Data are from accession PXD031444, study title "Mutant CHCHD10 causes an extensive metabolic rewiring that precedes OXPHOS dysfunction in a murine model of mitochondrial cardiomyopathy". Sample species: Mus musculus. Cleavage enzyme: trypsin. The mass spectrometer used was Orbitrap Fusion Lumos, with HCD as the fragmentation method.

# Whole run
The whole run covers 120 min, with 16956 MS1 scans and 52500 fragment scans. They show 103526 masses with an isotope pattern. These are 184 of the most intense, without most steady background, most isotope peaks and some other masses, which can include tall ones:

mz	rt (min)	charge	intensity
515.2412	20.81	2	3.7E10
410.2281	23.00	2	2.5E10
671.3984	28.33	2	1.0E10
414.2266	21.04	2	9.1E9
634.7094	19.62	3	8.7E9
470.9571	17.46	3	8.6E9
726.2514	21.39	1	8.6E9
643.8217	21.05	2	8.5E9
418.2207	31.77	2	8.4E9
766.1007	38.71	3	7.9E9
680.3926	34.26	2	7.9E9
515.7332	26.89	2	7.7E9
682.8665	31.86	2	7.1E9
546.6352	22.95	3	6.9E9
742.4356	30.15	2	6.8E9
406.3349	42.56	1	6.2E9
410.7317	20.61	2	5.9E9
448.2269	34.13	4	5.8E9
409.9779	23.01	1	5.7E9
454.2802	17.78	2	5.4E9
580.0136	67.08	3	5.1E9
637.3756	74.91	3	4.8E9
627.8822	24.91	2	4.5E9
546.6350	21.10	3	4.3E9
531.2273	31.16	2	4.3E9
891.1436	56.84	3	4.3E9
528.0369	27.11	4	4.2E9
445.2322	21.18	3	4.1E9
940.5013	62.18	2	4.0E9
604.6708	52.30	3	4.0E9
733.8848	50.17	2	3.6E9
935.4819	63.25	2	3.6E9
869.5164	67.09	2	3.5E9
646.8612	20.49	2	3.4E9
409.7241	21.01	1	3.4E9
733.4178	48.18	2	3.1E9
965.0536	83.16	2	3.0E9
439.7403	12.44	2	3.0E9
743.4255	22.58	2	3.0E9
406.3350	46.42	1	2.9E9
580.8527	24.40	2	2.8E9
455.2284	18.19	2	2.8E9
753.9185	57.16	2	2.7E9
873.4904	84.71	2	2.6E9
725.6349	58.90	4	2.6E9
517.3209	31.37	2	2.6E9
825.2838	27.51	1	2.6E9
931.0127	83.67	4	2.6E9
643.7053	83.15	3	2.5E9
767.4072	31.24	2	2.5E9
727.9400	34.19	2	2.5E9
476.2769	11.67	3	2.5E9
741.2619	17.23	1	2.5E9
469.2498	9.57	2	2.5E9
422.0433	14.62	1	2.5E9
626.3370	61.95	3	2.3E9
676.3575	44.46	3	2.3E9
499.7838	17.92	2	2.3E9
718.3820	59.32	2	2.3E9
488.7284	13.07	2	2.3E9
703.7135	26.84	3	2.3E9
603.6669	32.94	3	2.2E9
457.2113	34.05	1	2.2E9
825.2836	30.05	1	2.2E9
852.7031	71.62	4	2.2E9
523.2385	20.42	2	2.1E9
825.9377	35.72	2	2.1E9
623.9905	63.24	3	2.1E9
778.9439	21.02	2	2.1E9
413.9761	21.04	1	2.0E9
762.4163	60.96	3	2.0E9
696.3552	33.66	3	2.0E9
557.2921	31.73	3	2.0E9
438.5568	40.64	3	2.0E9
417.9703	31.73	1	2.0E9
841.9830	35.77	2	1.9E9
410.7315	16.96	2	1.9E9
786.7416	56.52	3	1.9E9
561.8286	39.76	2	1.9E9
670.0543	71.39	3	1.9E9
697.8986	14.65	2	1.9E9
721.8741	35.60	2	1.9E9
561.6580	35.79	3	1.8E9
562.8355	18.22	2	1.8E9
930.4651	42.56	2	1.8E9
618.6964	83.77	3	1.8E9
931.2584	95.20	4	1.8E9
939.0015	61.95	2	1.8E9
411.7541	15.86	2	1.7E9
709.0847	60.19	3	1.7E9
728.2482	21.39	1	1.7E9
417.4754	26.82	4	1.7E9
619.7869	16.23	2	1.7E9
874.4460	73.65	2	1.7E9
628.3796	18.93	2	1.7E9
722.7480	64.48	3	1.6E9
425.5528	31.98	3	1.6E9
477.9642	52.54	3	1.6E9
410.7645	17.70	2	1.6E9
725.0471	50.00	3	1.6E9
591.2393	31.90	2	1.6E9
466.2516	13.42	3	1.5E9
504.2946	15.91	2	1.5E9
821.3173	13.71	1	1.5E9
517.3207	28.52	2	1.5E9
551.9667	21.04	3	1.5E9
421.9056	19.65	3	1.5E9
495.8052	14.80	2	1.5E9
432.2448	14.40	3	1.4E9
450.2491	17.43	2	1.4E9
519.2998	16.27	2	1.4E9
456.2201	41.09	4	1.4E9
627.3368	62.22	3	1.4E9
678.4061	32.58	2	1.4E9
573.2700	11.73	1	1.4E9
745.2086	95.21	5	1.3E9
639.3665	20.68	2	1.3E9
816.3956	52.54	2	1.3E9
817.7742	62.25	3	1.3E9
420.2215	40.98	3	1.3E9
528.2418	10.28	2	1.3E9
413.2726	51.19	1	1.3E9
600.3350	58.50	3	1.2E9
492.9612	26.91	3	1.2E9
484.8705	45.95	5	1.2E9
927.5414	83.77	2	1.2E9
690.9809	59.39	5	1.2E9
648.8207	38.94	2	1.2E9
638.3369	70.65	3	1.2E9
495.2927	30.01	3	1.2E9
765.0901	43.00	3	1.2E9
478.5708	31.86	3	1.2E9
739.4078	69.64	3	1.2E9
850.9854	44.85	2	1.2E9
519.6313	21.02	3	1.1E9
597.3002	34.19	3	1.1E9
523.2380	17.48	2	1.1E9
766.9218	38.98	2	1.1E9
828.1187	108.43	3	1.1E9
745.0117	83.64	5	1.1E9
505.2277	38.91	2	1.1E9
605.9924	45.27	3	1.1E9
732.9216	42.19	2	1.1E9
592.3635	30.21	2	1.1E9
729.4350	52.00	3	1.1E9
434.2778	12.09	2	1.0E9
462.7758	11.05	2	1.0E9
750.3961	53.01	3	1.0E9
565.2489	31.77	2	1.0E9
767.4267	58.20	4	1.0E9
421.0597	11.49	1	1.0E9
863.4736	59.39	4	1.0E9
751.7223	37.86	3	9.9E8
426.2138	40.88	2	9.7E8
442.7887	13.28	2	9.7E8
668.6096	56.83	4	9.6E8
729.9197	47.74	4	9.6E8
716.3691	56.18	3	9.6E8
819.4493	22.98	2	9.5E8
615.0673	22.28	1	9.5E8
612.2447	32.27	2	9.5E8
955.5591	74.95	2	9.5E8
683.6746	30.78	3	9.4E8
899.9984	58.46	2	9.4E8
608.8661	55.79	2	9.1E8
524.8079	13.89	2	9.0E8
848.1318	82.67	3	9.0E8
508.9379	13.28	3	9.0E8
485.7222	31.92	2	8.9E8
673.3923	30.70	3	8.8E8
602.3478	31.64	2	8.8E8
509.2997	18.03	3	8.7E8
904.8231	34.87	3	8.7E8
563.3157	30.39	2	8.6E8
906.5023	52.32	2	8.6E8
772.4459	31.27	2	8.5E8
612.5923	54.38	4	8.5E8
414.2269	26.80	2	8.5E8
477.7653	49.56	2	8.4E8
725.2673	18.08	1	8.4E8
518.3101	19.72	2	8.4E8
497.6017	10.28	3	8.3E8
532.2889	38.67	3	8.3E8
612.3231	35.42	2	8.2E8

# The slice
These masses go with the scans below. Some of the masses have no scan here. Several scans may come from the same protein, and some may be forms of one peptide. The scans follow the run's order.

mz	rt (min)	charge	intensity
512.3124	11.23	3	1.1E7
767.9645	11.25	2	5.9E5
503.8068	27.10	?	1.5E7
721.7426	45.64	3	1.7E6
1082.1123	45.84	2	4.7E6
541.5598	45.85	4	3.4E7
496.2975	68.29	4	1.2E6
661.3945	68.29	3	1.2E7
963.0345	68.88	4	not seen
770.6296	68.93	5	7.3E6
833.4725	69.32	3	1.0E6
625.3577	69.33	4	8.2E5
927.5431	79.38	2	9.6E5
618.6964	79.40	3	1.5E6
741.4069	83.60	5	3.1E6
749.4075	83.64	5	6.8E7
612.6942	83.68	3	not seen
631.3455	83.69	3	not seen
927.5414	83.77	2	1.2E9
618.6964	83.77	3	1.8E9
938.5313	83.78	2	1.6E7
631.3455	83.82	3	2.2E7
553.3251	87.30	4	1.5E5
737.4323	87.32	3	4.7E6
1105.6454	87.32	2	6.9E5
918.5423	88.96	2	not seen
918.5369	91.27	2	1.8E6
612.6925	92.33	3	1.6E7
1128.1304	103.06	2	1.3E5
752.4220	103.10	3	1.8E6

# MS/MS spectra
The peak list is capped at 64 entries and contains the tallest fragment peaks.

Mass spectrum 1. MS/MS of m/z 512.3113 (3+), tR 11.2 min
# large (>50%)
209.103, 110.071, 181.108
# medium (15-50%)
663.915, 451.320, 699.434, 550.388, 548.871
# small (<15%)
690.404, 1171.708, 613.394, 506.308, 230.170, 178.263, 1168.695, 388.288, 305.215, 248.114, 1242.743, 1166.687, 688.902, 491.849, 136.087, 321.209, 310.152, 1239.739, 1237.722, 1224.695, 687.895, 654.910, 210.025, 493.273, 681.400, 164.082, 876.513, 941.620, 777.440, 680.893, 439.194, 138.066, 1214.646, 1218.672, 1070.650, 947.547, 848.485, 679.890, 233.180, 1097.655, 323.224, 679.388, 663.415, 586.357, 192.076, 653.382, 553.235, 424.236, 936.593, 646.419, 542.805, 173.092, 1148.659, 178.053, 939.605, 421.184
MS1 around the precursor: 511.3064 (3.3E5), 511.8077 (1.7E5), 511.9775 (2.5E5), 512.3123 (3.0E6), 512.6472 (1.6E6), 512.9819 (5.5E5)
Marked peaks:
  451.320 y1
  550.388 y2
  491.849 y3++
  548.871 y4++
  613.394 y5++
  663.915 y6++
  699.434 y7++
  209.103 b2
  310.152 b3
  439.194 b4
  553.235 b5
  493.273 b6++
  542.805 b7++
  654.910 y6-H2O++
  421.184 b4-H2O
  181.108 a2
  506.308 prec-H2O+++
  173.092 int(AT)
  646.419 int(NK(+304.21)V)
  777.440 int(TENK(+304.21))
  110.071 imm(H)
  305.215 cleaved tag
Match: HATENK(+304.21)VK(+304.21)
Reliability: 0.99
Alternative assignments: none
From: Myosin-6 (Myh6, Q02566) (or a close relative)

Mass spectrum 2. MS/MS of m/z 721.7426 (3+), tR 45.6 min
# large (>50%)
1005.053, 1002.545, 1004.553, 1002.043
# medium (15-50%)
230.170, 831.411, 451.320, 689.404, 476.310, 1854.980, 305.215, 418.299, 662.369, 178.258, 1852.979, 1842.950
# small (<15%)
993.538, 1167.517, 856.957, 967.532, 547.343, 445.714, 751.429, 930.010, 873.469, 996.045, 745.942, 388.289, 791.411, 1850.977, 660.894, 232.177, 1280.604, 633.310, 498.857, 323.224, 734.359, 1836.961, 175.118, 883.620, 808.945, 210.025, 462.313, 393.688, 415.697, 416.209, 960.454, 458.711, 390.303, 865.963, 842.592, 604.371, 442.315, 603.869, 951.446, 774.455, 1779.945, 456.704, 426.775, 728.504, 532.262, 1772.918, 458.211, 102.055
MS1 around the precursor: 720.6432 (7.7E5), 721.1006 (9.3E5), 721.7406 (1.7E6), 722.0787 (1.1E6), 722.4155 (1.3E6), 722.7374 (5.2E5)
Marked peaks:
  451.320 y1
  883.620 y2
  442.315 y2++
  498.857 y3++
  751.429 y7++
  808.945 y8++
  873.469 y9++
  418.299 b1
  547.343 b2
  662.369 b3
  791.411 b4
  951.446 b5
  1167.517 b7
  1280.604 b8
  856.957 b9++
  390.303 a1
  102.055 imm(E)
  305.215 cleaved tag
Match: (+304.21)-LEDEC(+57.02)SELK(+304.21)K(+304.21)
Reliability: 0.99
Alternative assignments: none
From: Myosin-6 (Myh6, Q02566) (or a close relative)

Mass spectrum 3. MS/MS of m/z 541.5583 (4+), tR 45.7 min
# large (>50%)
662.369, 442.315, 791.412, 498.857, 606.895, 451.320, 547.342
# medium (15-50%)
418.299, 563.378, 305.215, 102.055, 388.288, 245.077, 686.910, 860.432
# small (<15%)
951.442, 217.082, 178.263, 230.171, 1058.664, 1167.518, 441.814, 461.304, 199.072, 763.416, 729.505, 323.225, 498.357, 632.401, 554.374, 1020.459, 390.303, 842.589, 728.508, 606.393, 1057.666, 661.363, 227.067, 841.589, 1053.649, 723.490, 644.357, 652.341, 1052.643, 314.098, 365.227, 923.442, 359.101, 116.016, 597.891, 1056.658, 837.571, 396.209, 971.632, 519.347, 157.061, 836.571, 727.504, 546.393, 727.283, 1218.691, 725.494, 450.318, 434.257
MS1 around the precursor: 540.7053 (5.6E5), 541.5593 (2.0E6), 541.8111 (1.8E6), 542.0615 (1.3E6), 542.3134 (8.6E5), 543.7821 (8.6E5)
Same neutral mass as scan 2, in a different charge state and at about the same time. Recurring here: that scan's b2, b3, b4, b5, b7, y1, y2++ and y3++.
Marked peaks:
  451.320 y1
  442.315 y2++
  498.857 y3++
  563.378 y4++
  606.895 y5++
  686.910 y6++
  418.299 b1
  547.342 b2
  662.369 b3
  791.412 b4
  951.442 b5
  1167.518 b7
  554.374 y4-H2O++
  597.891 y5-H2O++
  644.357 b3-H2O
  1020.459 b6-H2O
  390.303 a1
  519.347 a2
  763.416 a4
  923.442 a5
  199.072 int(SE-H2O)
  217.082 int(SE)
  227.067 int(ED-H2O)
  245.077 int(ED)
  546.393 int(LK(+304.21))
  102.055 imm(E)
  305.215 cleaved tag
Match: (+304.21)-LEDEC(+57.02)SELK(+304.21)K(+304.21)
Reliability: 0.99
Alternative assignments: none
From: Myosin-6 (Myh6, Q02566) (or a close relative)

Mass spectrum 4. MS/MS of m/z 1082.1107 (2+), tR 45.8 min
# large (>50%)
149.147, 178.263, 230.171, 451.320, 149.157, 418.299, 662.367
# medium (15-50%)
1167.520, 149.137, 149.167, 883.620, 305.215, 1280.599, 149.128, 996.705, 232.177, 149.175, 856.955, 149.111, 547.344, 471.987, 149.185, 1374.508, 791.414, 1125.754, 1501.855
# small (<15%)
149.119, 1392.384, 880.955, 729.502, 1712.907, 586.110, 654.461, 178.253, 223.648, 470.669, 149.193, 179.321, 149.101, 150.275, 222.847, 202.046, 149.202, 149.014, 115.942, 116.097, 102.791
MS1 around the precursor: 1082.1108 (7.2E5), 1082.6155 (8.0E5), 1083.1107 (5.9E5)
The same neutral mass as scan 2, in a different charge state and at about the same time. Shared peaks include that scan's b2, b3, b4, b7, b8, b9++, y1 and y2.
Marked peaks:
  451.320 y1
  883.620 y2
  996.705 y3
  1125.754 y4
  1501.855 y7
  418.299 b1
  547.344 b2
  662.367 b3
  791.414 b4
  1167.520 b7
  1280.599 b8
  1712.907 b9
  856.955 b9++
  305.215 cleaved tag
Match: (+304.21)-LEDEC(+57.02)SELK(+304.21)K(+304.21)
Reliability: 0.99
Alternative assignments: none
From: Myosin-6 (Myh6, Q02566) (or a close relative)

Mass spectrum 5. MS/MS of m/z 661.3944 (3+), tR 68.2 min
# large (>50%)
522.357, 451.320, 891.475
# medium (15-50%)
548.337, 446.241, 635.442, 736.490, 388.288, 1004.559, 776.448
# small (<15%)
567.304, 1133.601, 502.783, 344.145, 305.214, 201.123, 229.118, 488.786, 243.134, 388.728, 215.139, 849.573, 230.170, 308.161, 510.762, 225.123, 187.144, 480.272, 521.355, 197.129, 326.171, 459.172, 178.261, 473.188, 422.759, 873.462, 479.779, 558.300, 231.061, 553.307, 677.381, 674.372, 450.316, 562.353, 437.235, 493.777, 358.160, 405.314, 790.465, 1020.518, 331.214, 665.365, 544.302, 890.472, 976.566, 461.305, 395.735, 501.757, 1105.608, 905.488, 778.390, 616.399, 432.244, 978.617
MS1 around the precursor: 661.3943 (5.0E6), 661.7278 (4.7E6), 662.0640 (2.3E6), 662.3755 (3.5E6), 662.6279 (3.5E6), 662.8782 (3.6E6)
Marked peaks:
  451.320 y1
  522.357 y2
  635.442 y3
  736.490 y4
  849.573 y5
  978.617 y6
  548.337 b2
  331.214 b3++
  776.448 b4
  388.728 b4++
  891.475 b5
  446.241 b5++
  1004.559 b6
  502.783 b6++
  1133.601 b7
  567.304 b7++
  674.372 b9++
  873.462 b5-H2O
  437.235 b5-H2O++
  493.777 b6-H2O++
  558.300 b7-H2O++
  665.365 b9-H2O++
  405.314 a1
  976.566 a6
  1105.608 a7
  187.144 int(LT-CO)
  197.129 int(LT-H2O)
  201.123 int(DI-CO)
  215.139 int(LT)
  225.123 int(LE-H2O)
  229.118 int(DI)
  231.061 int(DD)
  243.134 int(LE)
  344.145 int(DID)
  358.160 int(DLE)
  459.172 int(DIDD)
  473.188 int(DDLE)
  305.214 cleaved tag
Match: K(+304.21)DIDDLELTLAK(+304.21)
Reliability: 0.90
Alternative assignments: (+304.21)-KDIDDLELTLAK(+304.21) (0.10)
Same sequence; the site is what is uncertain.
From: Myosin-6 (Myh6, Q02566) (or a close relative)

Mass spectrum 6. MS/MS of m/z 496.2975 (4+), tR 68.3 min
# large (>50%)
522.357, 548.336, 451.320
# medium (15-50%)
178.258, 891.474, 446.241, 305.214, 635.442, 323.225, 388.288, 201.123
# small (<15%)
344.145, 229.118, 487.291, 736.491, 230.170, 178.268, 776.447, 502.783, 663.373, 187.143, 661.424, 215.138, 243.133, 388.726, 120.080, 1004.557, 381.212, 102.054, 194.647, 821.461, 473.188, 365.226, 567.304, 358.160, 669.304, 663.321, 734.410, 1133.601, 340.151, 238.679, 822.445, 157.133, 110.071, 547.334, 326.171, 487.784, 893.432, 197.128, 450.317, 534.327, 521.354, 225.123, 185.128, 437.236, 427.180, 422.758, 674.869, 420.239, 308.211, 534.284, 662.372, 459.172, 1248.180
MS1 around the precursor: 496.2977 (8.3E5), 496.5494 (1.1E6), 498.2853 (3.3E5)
The same neutral mass as scan 5, at another charge and at about the same time. The peaks in common include that scan's b6, b6++, b7, b7++, y1, y2, y3 and y4.
Marked peaks:
  451.320 y1
  522.357 y2
  635.442 y3
  736.491 y4
  548.336 b2
  661.424 b3
  776.447 b4
  388.726 b4++
  891.474 b5
  446.241 b5++
  1004.557 b6
  502.783 b6++
  1133.601 b7
  567.304 b7++
  437.236 b5-H2O++
  157.133 int(LA-CO)
  185.128 int(LA)
  187.143 int(LT-CO)
  197.128 int(LT-H2O)
  201.123 int(DI-CO)
  215.138 int(LT)
  225.123 int(LE-H2O)
  229.118 int(DI)
  243.133 int(LE)
  340.151 int(DLE-H2O)
  344.145 int(DID)
  358.160 int(DLE)
  459.172 int(DIDD)
  473.188 int(DDLE)
  102.054 imm(E)
  305.214 cleaved tag
Match: K(+304.21)DIDDLELTLAK(+304.21)
Reliability: 0.95
Alternative assignments: none
From: Myosin-6 (Myh6, Q02566) (or a close relative)

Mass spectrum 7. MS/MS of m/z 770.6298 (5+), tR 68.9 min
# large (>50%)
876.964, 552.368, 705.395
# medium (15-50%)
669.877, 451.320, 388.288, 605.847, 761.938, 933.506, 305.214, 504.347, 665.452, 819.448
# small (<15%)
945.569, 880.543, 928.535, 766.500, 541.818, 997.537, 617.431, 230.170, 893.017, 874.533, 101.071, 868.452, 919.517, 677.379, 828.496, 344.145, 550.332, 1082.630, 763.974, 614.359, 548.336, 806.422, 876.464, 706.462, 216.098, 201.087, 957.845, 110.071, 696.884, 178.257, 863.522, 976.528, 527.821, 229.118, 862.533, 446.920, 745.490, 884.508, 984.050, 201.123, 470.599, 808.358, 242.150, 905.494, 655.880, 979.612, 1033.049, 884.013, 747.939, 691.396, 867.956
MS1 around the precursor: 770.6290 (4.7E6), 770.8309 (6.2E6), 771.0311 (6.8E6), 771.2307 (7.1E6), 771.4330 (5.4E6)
Marked peaks:
  451.320 y1
  552.368 y2
  665.452 y3
  766.500 y4
  880.543 y5
  979.612 y6
  706.462 y7++
  763.974 y8++
  828.496 y9++
  893.017 y10++
  928.535 y11++
  504.347 b2
  617.431 b3
  745.490 b4
  874.533 b5
  945.569 b6
  1082.630 b7
  541.818 b7++
  605.847 b8++
  669.877 b9++
  446.920 b9+++
  705.395 b10++
  470.599 b10+++
  761.938 b11++
  819.448 b12++
  876.964 b13++
  933.506 b14++
  997.537 b15++
  1033.049 b16++
  862.533 y5-H2O
  863.522 y5-NH3
  884.013 y10-H2O++
  884.508 y10-NH3++
  984.050 y12-NH3++
  696.884 b10-NH3++
  867.956 b13-H2O++
  868.452 b13-NH3++
  201.087 int(EA)
  201.123 int(LD-CO)
  216.098 int(NT)
  229.118 int(LD)
  242.150 int(LQ)
  344.145 int(LDD)
  548.336 int(DK(+304.21))
  677.379 int(EDK(+304.21))
  806.422 int(EEDK(+304.21))
  101.071 imm(Q)
  110.071 imm(H)
  305.214 cleaved tag
Match: K(+304.21)ALQEAHQQALDDLQAEEDK(+304.21)VNTLTK(+304.21)
Reliability: 0.95
Alternative assignments: none
From: Myosin-6 (Myh6, Q02566) (or a close relative)

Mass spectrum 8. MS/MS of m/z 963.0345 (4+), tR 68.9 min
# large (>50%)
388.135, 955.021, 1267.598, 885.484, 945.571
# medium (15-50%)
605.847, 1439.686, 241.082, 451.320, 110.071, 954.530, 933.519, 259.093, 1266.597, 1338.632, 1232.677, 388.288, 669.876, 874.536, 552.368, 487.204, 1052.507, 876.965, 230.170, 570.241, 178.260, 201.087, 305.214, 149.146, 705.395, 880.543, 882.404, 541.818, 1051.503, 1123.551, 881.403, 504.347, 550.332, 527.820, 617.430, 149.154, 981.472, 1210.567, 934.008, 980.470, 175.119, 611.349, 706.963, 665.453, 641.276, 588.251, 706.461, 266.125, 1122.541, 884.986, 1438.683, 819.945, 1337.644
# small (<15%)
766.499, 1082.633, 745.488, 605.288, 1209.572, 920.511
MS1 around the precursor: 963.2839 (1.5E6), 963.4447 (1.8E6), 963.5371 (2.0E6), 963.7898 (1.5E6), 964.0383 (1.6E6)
The same neutral mass as scan 7, in a different charge state and at about the same time. The peaks in common include that scan's b10++, b13++, y1, y2, y3, y4, y5 and y7++.
Marked peaks:
  451.320 y1
  552.368 y2
  665.453 y3
  766.499 y4
  880.543 y5
  706.461 y7++
  504.347 b2
  617.430 b3
  745.488 b4
  874.536 b5
  945.571 b6
  1082.633 b7
  541.818 b7++
  605.847 b8++
  669.876 b9++
  705.395 b10++
  876.965 b13++
  110.071 imm(H)
  305.214 cleaved tag
  706.963 y7++ isotope
Match: K(+304.21)ALQEAHQQALDDLQAEEDK(+304.21)VNTLTK(+304.21)
Reliability: 0.90
Alternative assignments: (+304.21)-KALQEAHQQALDDLQAEEDK(+304.21)VNTLTK(+304.21) (0.10)
Same sequence; the site is what is uncertain.
From: Myosin-6 (Myh6, Q02566) (or a close relative)

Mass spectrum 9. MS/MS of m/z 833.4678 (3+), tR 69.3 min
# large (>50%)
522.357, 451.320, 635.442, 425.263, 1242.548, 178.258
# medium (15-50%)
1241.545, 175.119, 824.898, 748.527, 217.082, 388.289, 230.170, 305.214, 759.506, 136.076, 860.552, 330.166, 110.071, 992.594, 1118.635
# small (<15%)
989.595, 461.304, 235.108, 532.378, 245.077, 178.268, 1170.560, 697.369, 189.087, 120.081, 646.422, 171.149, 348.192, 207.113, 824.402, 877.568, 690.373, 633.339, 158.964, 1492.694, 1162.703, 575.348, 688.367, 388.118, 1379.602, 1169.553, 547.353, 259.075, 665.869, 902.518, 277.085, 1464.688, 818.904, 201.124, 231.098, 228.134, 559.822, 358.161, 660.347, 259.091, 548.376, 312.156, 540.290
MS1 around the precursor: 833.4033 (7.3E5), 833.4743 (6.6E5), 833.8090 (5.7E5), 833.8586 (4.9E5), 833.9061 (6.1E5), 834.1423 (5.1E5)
Marked peaks:
  451.320 y1
  522.357 y2
  635.442 y3
  748.527 y4
  877.568 y5
  992.594 y6
  1162.703 y8
  532.378 b2
  646.422 b3
  759.506 b4
  860.552 b5
  989.595 b6
  1118.635 b7
  559.822 b7++
  633.339 b8++
  697.369 b10++
  660.347 b9-NH3++
  688.367 b10-H2O++
  358.161 int(LDE)
  305.214 cleaved tag
Match: VK(+304.21)NLTEEM(+15.99)AGLDEIIAK(+304.21)
Reliability: 0.90
Alternative assignments: none
From: Myosin-6 (Myh6, Q02566)

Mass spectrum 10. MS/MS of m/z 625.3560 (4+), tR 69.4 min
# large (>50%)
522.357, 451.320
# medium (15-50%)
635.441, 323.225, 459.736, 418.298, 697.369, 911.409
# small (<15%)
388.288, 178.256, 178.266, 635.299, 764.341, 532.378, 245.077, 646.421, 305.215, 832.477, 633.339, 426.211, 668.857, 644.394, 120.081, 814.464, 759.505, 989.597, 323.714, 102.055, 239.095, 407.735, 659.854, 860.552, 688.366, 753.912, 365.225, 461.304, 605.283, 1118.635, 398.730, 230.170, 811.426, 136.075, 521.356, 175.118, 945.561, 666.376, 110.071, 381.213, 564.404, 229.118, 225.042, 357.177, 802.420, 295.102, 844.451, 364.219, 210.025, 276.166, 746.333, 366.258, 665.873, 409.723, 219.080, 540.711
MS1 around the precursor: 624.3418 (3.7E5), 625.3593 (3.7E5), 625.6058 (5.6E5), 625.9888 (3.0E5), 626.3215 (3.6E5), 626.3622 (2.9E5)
Same neutral mass as scan 9, at another charge and at about the same time. The peaks in common include scan 9's b5, b6, b7, b8++, b10++, y1, y2 and y3.
Marked peaks:
  451.320 y1
  522.357 y2
  635.441 y3
  532.378 b2
  646.421 b3
  323.714 b3++
  759.505 b4
  860.552 b5
  989.597 b6
  1118.635 b7
  633.339 b8++
  668.857 b9++
  697.369 b10++
  753.912 b11++
  811.426 b12++
  659.854 b9-H2O++
  688.366 b10-H2O++
  802.420 b12-H2O++
  219.080 int(M(+15.99)A)
  229.118 int(LD)
  245.077 int(DE)
  357.177 int(AGLD)
  102.055 imm(E)
  305.215 cleaved tag
Match: VK(+304.21)NLTEEM(+15.99)AGLDEIIAK(+304.21)
Reliability: 0.99
Alternative assignments: none
From: Myosin-6 (Myh6, Q02566)

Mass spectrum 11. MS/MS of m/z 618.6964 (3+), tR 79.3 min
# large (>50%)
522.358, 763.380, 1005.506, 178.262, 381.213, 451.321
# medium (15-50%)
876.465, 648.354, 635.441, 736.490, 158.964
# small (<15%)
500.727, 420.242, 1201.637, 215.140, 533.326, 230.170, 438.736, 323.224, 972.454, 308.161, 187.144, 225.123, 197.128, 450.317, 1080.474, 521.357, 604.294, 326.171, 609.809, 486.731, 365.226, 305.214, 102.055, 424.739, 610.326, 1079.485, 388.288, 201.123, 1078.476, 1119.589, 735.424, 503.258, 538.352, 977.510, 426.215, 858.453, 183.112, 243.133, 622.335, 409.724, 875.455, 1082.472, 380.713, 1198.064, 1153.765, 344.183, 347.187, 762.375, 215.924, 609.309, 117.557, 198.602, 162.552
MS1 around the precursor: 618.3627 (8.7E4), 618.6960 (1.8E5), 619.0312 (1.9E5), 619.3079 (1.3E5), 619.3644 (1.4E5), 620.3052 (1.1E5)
Relative to scan 6, this peptide measures about 128.09 Da lighter. Shared peaks include scan 6's y1, y2, y3 and y4. Shifted by that mass: scan 6's b2 to 420.242 (b1 here), b3 to 533.326 (b2 here), b4 to 648.354 (b3 here), b5 to 763.380 (b4 here), b6 to 876.465 (b5 here).
Marked peaks:
  451.321 y1
  522.358 y2
  635.441 y3
  736.490 y4
  420.242 b1
  533.326 b2
  648.354 b3
  763.380 b4
  876.465 b5
  1005.506 b6
  858.453 b5-H2O
  1201.637 b8-H2O
  977.510 a6
  187.144 int(LT-CO)
  197.128 int(LT-H2O)
  215.140 int(LT)
  225.123 int(LE-H2O)
  243.133 int(LE)
  326.171 int(ELT-H2O)
  344.183 int(ELT)
  102.055 imm(E)
  305.214 cleaved tag
Match: (+304.21)-DIDDLELTLAK(+304.21)
Reliability: 0.99
Alternative assignments: none
From: Myosin-6 (Myh6, Q02566) (or a close relative)

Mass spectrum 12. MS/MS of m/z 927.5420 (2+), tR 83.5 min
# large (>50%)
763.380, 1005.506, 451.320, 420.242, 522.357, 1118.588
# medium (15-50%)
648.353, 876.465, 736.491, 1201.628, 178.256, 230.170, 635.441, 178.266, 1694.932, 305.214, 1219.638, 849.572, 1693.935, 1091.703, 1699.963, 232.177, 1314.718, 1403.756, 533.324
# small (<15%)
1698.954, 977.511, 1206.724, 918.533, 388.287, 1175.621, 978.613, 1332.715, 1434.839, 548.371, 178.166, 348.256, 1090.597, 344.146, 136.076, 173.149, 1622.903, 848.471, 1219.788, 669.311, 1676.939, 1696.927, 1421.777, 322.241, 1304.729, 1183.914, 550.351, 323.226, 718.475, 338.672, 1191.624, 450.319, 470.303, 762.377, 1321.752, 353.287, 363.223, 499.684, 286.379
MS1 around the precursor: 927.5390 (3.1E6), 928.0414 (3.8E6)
Same neutral mass as scan 11, at another charge, but 4 min later. The peaks in common include that scan's b3, b4, b5, b6, y1, y2, y3 and y4.
Marked peaks:
  451.320 y1
  522.357 y2
  635.441 y3
  736.491 y4
  849.572 y5
  978.613 y6
  1091.703 y7
  1206.724 y8
  1321.752 y9
  1434.839 y10
  420.242 b1
  533.324 b2
  648.353 b3
  763.380 b4
  876.465 b5
  1005.506 b6
  1118.588 b7
  1219.638 b8
  1332.715 b9
  1403.756 b10
  718.475 y4-H2O
  1304.729 y9-NH3
  1201.628 b8-H2O
  1314.718 b9-H2O
  848.471 a5
  977.511 a6
  1090.597 a7
  918.533 prec-H2O++
  344.146 int(IDD)
  305.214 cleaved tag
Match: (+304.21)-DIDDLELTLAK(+304.21)
Reliability: 0.99
Alternative assignments: none
From: Myosin-6 (Myh6, Q02566) (or a close relative)

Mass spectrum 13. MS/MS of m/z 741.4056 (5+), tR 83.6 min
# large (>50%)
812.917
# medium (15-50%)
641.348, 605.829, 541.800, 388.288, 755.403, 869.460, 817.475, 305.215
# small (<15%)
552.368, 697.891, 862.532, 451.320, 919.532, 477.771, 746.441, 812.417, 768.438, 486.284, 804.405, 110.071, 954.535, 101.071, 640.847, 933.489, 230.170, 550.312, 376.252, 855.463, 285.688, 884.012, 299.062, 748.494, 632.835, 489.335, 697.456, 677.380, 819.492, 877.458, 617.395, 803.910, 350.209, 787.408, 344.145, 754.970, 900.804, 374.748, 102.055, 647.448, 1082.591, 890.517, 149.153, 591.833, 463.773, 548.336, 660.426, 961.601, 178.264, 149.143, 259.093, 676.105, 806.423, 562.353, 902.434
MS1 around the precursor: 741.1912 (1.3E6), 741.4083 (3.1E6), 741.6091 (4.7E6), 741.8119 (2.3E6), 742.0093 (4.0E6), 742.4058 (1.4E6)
Marked peaks:
  451.320 y1
  552.368 y2
  748.494 y4
  374.748 y4++
  862.532 y5
  961.601 y6
  697.456 y7++
  754.970 y8++
  819.492 y9++
  884.012 y10++
  919.532 y11++
  376.252 b1
  489.335 b2
  617.395 b3
  746.441 b4
  817.475 b5
  954.535 b6
  477.771 b6++
  1082.591 b7
  541.800 b7++
  605.829 b8++
  641.348 b9++
  697.891 b10++
  755.403 b11++
  812.917 b12++
  869.460 b13++
  933.489 b14++
  647.448 y3-H2O
  632.835 b9-NH3++
  803.910 b12-H2O++
  804.405 b12-NH3++
  259.093 int(EE)
  344.145 int(LDD)
  548.336 int(DK(+304.21))
  677.380 int(EDK(+304.21))
  806.423 int(EEDK(+304.21))
  101.071 imm(Q)
  102.055 imm(E)
  110.071 imm(H)
  305.215 cleaved tag
Match: (+304.21)-ALQEAHQQALDDLQAEEDK(+304.21)VNT(-18.01)LTK(+304.21)
Reliability: 0.80
Alternative assignments: none of these (0.20)
From: Myosin-6 (Myh6, Q02566) (or a close relative), if the peptide is right

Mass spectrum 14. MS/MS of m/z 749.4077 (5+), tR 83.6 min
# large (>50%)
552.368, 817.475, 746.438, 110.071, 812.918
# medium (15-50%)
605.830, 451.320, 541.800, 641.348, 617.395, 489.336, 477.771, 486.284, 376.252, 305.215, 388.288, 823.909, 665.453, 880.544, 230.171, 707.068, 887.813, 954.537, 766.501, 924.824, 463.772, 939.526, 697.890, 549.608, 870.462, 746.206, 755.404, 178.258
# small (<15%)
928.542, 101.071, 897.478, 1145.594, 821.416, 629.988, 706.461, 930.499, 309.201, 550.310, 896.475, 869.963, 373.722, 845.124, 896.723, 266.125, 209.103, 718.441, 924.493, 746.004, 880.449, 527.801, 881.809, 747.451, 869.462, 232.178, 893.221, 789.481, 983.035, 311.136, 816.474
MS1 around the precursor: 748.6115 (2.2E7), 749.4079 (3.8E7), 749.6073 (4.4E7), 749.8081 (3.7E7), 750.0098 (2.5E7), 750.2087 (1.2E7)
Relative to scan 8, the neutral mass is about 106.11 Da lighter. Shared peaks include scan 8's y1, y2, y3, y4, y5 and y7++.
Marked peaks:
  451.320 y1
  552.368 y2
  665.453 y3
  766.501 y4
  880.544 y5
  706.461 y7++
  939.526 y11++
  707.068 y13+++
  845.124 y17+++
  887.813 y18+++
  930.499 y19+++
  376.252 b1
  489.336 b2
  617.395 b3
  746.438 b4
  817.475 b5
  954.537 b6
  477.771 b6++
  541.800 b7++
  605.830 b8++
  641.348 b9++
  697.890 b10++
  755.404 b11++
  812.918 b12++
  869.462 b13++
  718.441 a4
  789.481 a5
  746.004 prec-NH3^5
  209.103 int(AH)
  266.125 int(HQ)
  101.071 imm(Q)
  110.071 imm(H)
  305.215 cleaved tag
  746.206 prec-NH3^5 isotope
  869.963 b13++ isotope
  870.462 b13++ 2nd isotope
Match: (+304.21)-ALQEAHQQALDDLQAEEDK(+304.21)VNTLTK(+304.21) with a sodium ion in place of a proton (+21.982 Da) (unlocalised)
Reliability: 0.90
Alternative assignments: none
From: Myosin-6 (Myh6, Q02566) (or a close relative)

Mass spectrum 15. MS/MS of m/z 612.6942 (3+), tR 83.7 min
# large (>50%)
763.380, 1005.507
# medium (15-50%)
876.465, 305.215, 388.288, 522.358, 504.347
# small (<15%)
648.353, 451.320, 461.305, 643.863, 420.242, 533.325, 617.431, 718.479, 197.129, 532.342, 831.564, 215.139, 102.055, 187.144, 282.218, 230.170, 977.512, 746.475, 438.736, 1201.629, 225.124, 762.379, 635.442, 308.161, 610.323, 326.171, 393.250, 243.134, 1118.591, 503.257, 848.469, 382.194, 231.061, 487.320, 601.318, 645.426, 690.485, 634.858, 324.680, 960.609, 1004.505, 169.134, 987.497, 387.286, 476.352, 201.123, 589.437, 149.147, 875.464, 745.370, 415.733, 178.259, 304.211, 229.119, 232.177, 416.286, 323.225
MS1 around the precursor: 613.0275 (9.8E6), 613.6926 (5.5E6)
Compared with scan 11, this peptide measures about 18.01 Da lighter. The peaks in common include that scan's b2, b3, b4, b5, b6, y1, y2 and y3. Moved by the same mass: scan 11's y4 to 718.479.
Marked peaks:
  451.320 y1
  522.358 y2
  635.442 y3
  718.479 y4
  831.564 y5
  416.286 y5++
  960.609 y6
  420.242 b1
  533.325 b2
  648.353 b3
  763.380 b4
  876.465 b5
  1005.507 b6
  1118.591 b7
  1201.629 b8
  504.347 y2-H2O
  617.431 y3-H2O
  643.863 y9-NH3++
  745.370 b4-H2O
  987.497 b6-H2O
  848.469 a5
  977.512 a6
  169.134 int(LT(-18.01)-CO)
  197.129 int(LT(-18.01))
  201.123 int(ID-CO)
  215.139 int(LE-CO)
  225.124 int(LE-H2O)
  229.119 int(ID)
  231.061 int(DD)
  243.134 int(LE)
  308.161 int(ELT(-18.01)-H2O)
  326.171 int(ELT(-18.01))
  102.055 imm(E)
  305.215 cleaved tag
Match: (+304.21)-DIDDLELT(-18.01)LAK(+304.21)
Reliability: 0.90
Alternative assignments: none
From: Myosin-6 (Myh6, Q02566) (or a close relative)

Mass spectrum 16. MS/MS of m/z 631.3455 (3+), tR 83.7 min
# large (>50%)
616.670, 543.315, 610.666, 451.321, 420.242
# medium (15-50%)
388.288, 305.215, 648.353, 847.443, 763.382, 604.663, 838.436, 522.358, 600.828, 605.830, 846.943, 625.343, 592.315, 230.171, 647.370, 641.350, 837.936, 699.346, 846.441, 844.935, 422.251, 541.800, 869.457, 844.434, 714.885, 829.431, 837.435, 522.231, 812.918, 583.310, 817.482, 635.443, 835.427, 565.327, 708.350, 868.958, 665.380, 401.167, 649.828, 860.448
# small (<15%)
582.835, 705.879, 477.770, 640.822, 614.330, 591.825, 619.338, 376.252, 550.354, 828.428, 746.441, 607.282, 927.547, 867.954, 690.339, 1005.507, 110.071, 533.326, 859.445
Compared with scan 12, the neutral mass is about 37.95 Da heavier. Recurring here: that scan's b1, b2, b3, b4, y1, y2 and y3.
Marked peaks:
  451.321 y1
  522.358 y2
  635.443 y3
  565.327 y7++
  420.242 b1
  533.326 b2
  648.353 b3
  763.382 b4
  614.330 y8-NH3++
  625.343 prec-H2O+++
  305.215 cleaved tag
Match: (+304.21)-DIDDLELTLAK(+304.21) with a calcium ion in place of two protons (+37.947 Da); the site is not settled
Reliability: 0.90
Alternative assignments: none
From: Myosin-6 (Myh6, Q02566) (or a close relative)

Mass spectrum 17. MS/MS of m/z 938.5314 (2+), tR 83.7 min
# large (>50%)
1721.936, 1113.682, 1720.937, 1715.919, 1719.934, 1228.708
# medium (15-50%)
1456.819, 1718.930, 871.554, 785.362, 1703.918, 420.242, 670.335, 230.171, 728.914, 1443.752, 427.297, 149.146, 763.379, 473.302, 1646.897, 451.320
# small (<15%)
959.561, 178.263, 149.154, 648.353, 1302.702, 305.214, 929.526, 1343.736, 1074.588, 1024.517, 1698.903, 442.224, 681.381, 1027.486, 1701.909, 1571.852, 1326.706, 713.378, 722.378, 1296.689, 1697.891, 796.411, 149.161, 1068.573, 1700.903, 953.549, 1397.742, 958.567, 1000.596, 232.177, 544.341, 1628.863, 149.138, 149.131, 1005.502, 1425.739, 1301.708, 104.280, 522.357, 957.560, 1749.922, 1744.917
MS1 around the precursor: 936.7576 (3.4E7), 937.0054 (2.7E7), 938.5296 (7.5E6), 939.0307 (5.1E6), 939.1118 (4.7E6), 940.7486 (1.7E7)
Compared with scan 12, this peptide measures about 21.98 Da heavier. The peaks in common include that scan's b1, b3, b4, y1 and y2. Moved by the same mass: scan 12's b6 to 1027.486, b10 to 1425.739, y6 to 1000.596, y7 to 1113.682, y8 to 1228.708.
Marked peaks:
  451.320 y1
  522.357 y2
  1000.596 y6
  1113.682 y7
  1228.708 y8
  1343.736 y9
  1456.819 y10
  728.914 y10++
  420.242 b1
  648.353 b3
  763.379 b4
  1027.486 b6
  1425.739 b10
  1326.706 y9-NH3
  1397.742 a10
  929.526 prec-H2O++
  305.214 cleaved tag
Match: (+304.21)-DIDDLELTLAK(+304.21) with a sodium ion in place of a proton (+21.982 Da) (unlocalised)
Reliability: 0.90
Alternative assignments: none
From: Myosin-6 (Myh6, Q02566) (or a close relative)

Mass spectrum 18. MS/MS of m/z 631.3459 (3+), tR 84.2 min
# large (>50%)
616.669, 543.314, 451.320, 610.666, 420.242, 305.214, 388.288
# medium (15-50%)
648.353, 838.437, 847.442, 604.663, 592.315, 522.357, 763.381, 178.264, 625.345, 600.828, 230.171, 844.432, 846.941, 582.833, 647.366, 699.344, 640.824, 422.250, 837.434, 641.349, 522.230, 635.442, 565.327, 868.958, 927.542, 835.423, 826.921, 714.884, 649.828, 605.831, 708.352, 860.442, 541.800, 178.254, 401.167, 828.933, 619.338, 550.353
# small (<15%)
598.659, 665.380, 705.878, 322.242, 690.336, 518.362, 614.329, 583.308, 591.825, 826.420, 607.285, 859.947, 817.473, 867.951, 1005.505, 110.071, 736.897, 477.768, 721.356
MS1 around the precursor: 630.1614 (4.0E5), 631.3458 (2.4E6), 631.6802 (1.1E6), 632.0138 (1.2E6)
Same precursor as scan 16. Shared peaks include that scan's b1, b3, b4, y1, y2, y3 and y7++.
Marked peaks:
  451.320 y1
  522.357 y2
  635.442 y3
  565.327 y7++
  736.897 y10++
  420.242 b1
  648.353 b3
  763.381 b4
  614.329 y8-NH3++
  625.345 prec-H2O+++
  305.214 cleaved tag
Match: (+304.21)-DIDDLELTLAK(+304.21), carrying a calcium ion in place of two protons (+37.947 Da) at an undetermined site
Reliability: 0.90
Alternative assignments: none
From: Myosin-6 (Myh6, Q02566) (or a close relative)

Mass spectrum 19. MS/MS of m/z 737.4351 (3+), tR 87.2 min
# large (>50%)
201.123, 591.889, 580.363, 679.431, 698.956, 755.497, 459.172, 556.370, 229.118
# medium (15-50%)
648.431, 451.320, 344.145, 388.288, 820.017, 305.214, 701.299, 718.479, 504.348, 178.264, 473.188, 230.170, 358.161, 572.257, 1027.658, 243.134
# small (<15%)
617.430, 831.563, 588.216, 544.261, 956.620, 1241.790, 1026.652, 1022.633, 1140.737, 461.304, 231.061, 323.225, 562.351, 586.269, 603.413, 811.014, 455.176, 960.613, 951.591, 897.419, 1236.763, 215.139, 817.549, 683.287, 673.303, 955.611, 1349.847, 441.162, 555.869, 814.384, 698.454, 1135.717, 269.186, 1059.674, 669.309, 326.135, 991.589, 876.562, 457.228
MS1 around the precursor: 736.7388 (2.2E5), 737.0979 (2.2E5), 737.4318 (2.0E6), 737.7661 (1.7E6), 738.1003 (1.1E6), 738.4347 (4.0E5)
Marked peaks:
  451.320 y1
  580.363 y2
  679.431 y3
  556.370 y4++
  591.889 y5++
  648.431 y6++
  698.956 y7++
  755.497 y8++
  820.017 y9++
  876.562 y10++
  991.589 y12++
  229.118 b2
  344.145 b3
  459.172 b4
  572.257 b5
  701.299 b6
  814.384 b7
  562.351 y2-H2O
  811.014 y9-H2O++
  326.135 b3-H2O
  441.162 b4-H2O
  683.287 b6-H2O
  897.419 b8-H2O
  201.123 a2
  544.261 a5
  673.303 a6
  215.139 int(LT)
  231.061 int(DD)
  243.134 int(LE)
  358.161 int(DLE)
  457.228 int(IDDL)
  473.188 int(DDLE)
  504.348 int(AK(+304.21))
  603.413 int(AK(+304.21)V)
  617.430 int(LAK(+304.21))
  718.479 int(TLAK(+304.21))
  305.214 cleaved tag
Match: DIDDLELTLAK(+304.21)VEK(+304.21)
Reliability: 0.99
Alternative assignments: none
From: Myosin-6 (Myh6, Q02566) (or a close relative)

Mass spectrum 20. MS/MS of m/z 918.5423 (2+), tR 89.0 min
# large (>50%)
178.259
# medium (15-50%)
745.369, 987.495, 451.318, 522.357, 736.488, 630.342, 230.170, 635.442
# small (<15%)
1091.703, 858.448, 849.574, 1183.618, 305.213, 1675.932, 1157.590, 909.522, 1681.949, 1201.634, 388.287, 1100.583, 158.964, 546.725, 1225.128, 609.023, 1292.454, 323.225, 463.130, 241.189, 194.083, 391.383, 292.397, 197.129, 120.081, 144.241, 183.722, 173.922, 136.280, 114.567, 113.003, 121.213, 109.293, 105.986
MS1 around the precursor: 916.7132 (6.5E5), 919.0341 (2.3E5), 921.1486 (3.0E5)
Marked peaks:
  451.318 y1
  522.357 y2
  635.442 y3
  736.488 y4
  849.574 y5
  1091.703 y7
  630.342 b3
  745.369 b4
  858.448 b5
  987.495 b6
  1100.583 b7
  1201.634 b8
  1183.618 b8-H2O
  909.522 prec-H2O++
  305.213 cleaved tag
Match: (+304.21)-D(-18.01)IDDLELTLAK(+304.21)
Reliability: 0.45
Alternative assignments: (+304.21)-DID(-18.01)DLELTLAK(+304.21) (0.45)
Same sequence; the site is what is uncertain.
From: Myosin-6 (Myh6, Q02566) (or a close relative)

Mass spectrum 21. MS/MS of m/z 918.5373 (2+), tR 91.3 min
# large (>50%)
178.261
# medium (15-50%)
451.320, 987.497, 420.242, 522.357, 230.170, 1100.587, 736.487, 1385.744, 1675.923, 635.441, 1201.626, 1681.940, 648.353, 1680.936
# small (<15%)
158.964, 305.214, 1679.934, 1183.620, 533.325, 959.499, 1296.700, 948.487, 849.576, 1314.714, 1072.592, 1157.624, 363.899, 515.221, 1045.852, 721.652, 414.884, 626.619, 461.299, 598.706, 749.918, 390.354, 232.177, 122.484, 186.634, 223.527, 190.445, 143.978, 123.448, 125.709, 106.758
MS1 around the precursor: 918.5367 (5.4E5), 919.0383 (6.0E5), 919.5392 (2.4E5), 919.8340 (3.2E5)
Same neutral mass as scan 15, in a different charge state, but 8 min later. A modification may sit on another residue here, which would move the fragments between the two sites. Shared peaks include that scan's b1, b2, b3, b8, y1, y2 and y3.
Marked peaks:
  451.320 y1
  522.357 y2
  635.441 y3
  736.487 y4
  849.576 y5
  420.242 b1
  533.325 b2
  648.353 b3
  987.497 b6
  1100.587 b7
  1201.626 b8
  1314.714 b9
  1385.744 b10
  1183.620 b8-H2O
  1296.700 b9-H2O
  959.499 a6
  1072.592 a7
  305.214 cleaved tag
Match: (+304.21)-DIDD(-18.01)LELTLAK(+304.21)
Reliability: 0.60
Alternative assignments: (+304.21)-DIDDLE(-18.01)LTLAK(+304.21) (0.30)
Same sequence; the site is what is uncertain.
From: Myosin-6 (Myh6, Q02566) (or a close relative)

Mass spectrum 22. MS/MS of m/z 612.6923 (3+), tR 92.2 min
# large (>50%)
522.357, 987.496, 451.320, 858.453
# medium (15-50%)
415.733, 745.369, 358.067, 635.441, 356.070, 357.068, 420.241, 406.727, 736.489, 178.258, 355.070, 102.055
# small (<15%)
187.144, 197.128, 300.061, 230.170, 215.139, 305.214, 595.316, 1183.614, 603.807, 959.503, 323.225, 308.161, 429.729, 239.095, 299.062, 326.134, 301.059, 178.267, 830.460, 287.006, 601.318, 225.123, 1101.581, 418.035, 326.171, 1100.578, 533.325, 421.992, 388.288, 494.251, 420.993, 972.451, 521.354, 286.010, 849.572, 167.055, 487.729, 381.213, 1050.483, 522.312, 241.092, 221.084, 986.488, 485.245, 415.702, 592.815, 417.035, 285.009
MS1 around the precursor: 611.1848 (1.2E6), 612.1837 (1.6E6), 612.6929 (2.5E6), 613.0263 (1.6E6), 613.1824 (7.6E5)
Marked peaks:
  451.320 y1
  522.357 y2
  635.441 y3
  736.489 y4
  849.572 y5
  420.241 b1
  533.325 b2
  745.369 b4
  858.453 b5
  987.496 b6
  1100.578 b7
  1183.614 b8-H2O
  830.460 a5
  959.503 a6
  187.144 int(LT-CO)
  197.128 int(LT-H2O)
  215.139 int(LT)
  326.134 int(ID(-18.01)D)
  102.055 imm(E)
  305.214 cleaved tag
  1101.581 b7 isotope
Match: (+304.21)-DID(-18.01)DLELTLAK(+304.21)
Reliability: 0.45
Alternative assignments: (+304.21)-DIDD(-18.01)LELTLAK(+304.21) (0.45)
Same sequence; the site is what is uncertain.
From: Myosin-6 (Myh6, Q02566) (or a close relative)

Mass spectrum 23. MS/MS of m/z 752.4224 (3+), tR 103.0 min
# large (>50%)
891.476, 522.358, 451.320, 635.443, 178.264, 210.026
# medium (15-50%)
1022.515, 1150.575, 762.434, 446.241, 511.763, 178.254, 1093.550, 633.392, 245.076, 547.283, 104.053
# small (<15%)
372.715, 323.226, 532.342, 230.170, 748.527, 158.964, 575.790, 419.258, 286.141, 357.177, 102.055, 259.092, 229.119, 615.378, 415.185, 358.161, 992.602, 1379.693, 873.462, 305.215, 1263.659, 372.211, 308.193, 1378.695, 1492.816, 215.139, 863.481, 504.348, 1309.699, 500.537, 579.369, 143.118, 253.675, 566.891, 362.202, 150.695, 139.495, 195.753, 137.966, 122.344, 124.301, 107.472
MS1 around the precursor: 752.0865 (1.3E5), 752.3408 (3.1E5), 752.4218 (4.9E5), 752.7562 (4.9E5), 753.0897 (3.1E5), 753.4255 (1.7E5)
Relative to scan 9, this peptide measures about 243.14 Da lighter. Recurring here: that scan's y1, y2, y3, y4 and y6.
Marked peaks:
  451.320 y1
  522.358 y2
  635.443 y3
  748.527 y4
  992.602 y6
  419.258 b1
  532.342 b2
  633.392 b3
  762.434 b4
  891.476 b5
  1022.515 b6
  1093.550 b7
  1150.575 b8
  1263.659 b9
  1378.695 b10
  615.378 b3-H2O
  873.462 b5-H2O
  504.348 a2
  863.481 a5
  215.139 int(LT)
  229.119 int(LD)
  245.076 int(DE)
  259.092 int(EE)
  286.141 int(GLD)
  357.177 int(AGLD)
  358.161 int(LDE)
  415.185 int(GLDE)
  102.055 imm(E)
  104.053 imm(M)
  305.215 cleaved tag
  1379.693 b10 isotope
Match: (+304.21)-NLTEEMAGLDEIIAK(+304.21)
Reliability: 0.99
Alternative assignments: none
From: Myosin-6 (Myh6, Q02566)

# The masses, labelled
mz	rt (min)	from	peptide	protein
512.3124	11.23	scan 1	HATENK(+304.21)VK(+304.21)	Myh6 (or a close relative)
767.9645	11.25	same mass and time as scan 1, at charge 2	HATENK(+304.21)VK(+304.21)	Myh6 (or a close relative)
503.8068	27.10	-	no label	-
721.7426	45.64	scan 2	(+304.21)-LEDEC(+57.02)SELK(+304.21)K(+304.21)	Myh6 (or a close relative)
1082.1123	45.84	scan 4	(+304.21)-LEDEC(+57.02)SELK(+304.21)K(+304.21)	Myh6 (or a close relative)
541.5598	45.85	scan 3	(+304.21)-LEDEC(+57.02)SELK(+304.21)K(+304.21)	Myh6 (or a close relative)
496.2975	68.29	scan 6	K(+304.21)DIDDLELTLAK(+304.21)	Myh6 (or a close relative)
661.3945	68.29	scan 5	K(+304.21)DIDDLELTLAK(+304.21) (site uncertain)	Myh6 (or a close relative)
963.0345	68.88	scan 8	K(+304.21)ALQEAHQQALDDLQAEEDK(+304.21)VNTLTK(+304.21) (site uncertain)	Myh6 (or a close relative)
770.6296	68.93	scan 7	K(+304.21)ALQEAHQQALDDLQAEEDK(+304.21)VNTLTK(+304.21)	Myh6 (or a close relative)
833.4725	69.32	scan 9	VK(+304.21)NLTEEM(+15.99)AGLDEIIAK(+304.21)	Myh6
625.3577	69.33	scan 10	VK(+304.21)NLTEEM(+15.99)AGLDEIIAK(+304.21)	Myh6
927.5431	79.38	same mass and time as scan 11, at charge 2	(+304.21)-DIDDLELTLAK(+304.21)	Myh6 (or a close relative)
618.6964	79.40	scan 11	(+304.21)-DIDDLELTLAK(+304.21)	Myh6 (or a close relative)
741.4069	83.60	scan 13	(+304.21)-ALQEAHQQALDDLQAEEDK(+304.21)VNT(-18.01)LTK(+304.21) (uncertain)	Myh6 (or a close relative), if the peptide is right
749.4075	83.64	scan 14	(+304.21)-ALQEAHQQALDDLQAEEDK(+304.21)VNTLTK(+304.21) with a sodium ion in place of a proton (+21.982 Da); the site is not settled	Myh6 (or a close relative)
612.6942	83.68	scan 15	(+304.21)-DIDDLELT(-18.01)LAK(+304.21)	Myh6 (or a close relative)
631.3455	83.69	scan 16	(+304.21)-DIDDLELTLAK(+304.21) with a calcium ion in place of two protons (+37.947 Da) (unlocalised)	Myh6 (or a close relative)
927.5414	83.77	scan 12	(+304.21)-DIDDLELTLAK(+304.21)	Myh6 (or a close relative)
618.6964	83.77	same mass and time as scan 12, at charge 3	(+304.21)-DIDDLELTLAK(+304.21)	Myh6 (or a close relative)
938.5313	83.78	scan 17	(+304.21)-DIDDLELTLAK(+304.21) + a sodium ion in place of a proton (+21.982 Da) (site open)	Myh6 (or a close relative)
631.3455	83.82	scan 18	(+304.21)-DIDDLELTLAK(+304.21) and a calcium ion in place of two protons (+37.947 Da), position not fixed by the fragments	Myh6 (or a close relative)
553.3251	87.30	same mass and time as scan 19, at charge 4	DIDDLELTLAK(+304.21)VEK(+304.21)	Myh6 (or a close relative)
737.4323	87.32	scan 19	DIDDLELTLAK(+304.21)VEK(+304.21)	Myh6 (or a close relative)
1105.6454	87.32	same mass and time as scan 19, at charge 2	DIDDLELTLAK(+304.21)VEK(+304.21)	Myh6 (or a close relative)
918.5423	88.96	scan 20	(+304.21)-D(-18.01)IDDLELTLAK(+304.21) (site uncertain)	Myh6 (or a close relative)
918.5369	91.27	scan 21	(+304.21)-DIDD(-18.01)LELTLAK(+304.21) (site uncertain)	Myh6 (or a close relative)
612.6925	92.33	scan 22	(+304.21)-DID(-18.01)DLELTLAK(+304.21) (site uncertain)	Myh6 (or a close relative)
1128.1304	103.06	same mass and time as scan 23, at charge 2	(+304.21)-NLTEEMAGLDEIIAK(+304.21)	Myh6
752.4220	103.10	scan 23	(+304.21)-NLTEEMAGLDEIIAK(+304.21)	Myh6

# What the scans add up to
- Scans 1, 2, 3, 4, 5, 6, 7, 8, 9, 10, 11, 12, 14, 15, 16, 17, 18, 19, 20, 21, 22 and 23: 9 peptides of Myosin-6 (Myh6, Q02566). These scans cover residues 945-968, 971-993 and 999-1024 of its 1938 residues. 7 of the peptides could also come from a close relative. Scan 13 may belong here too.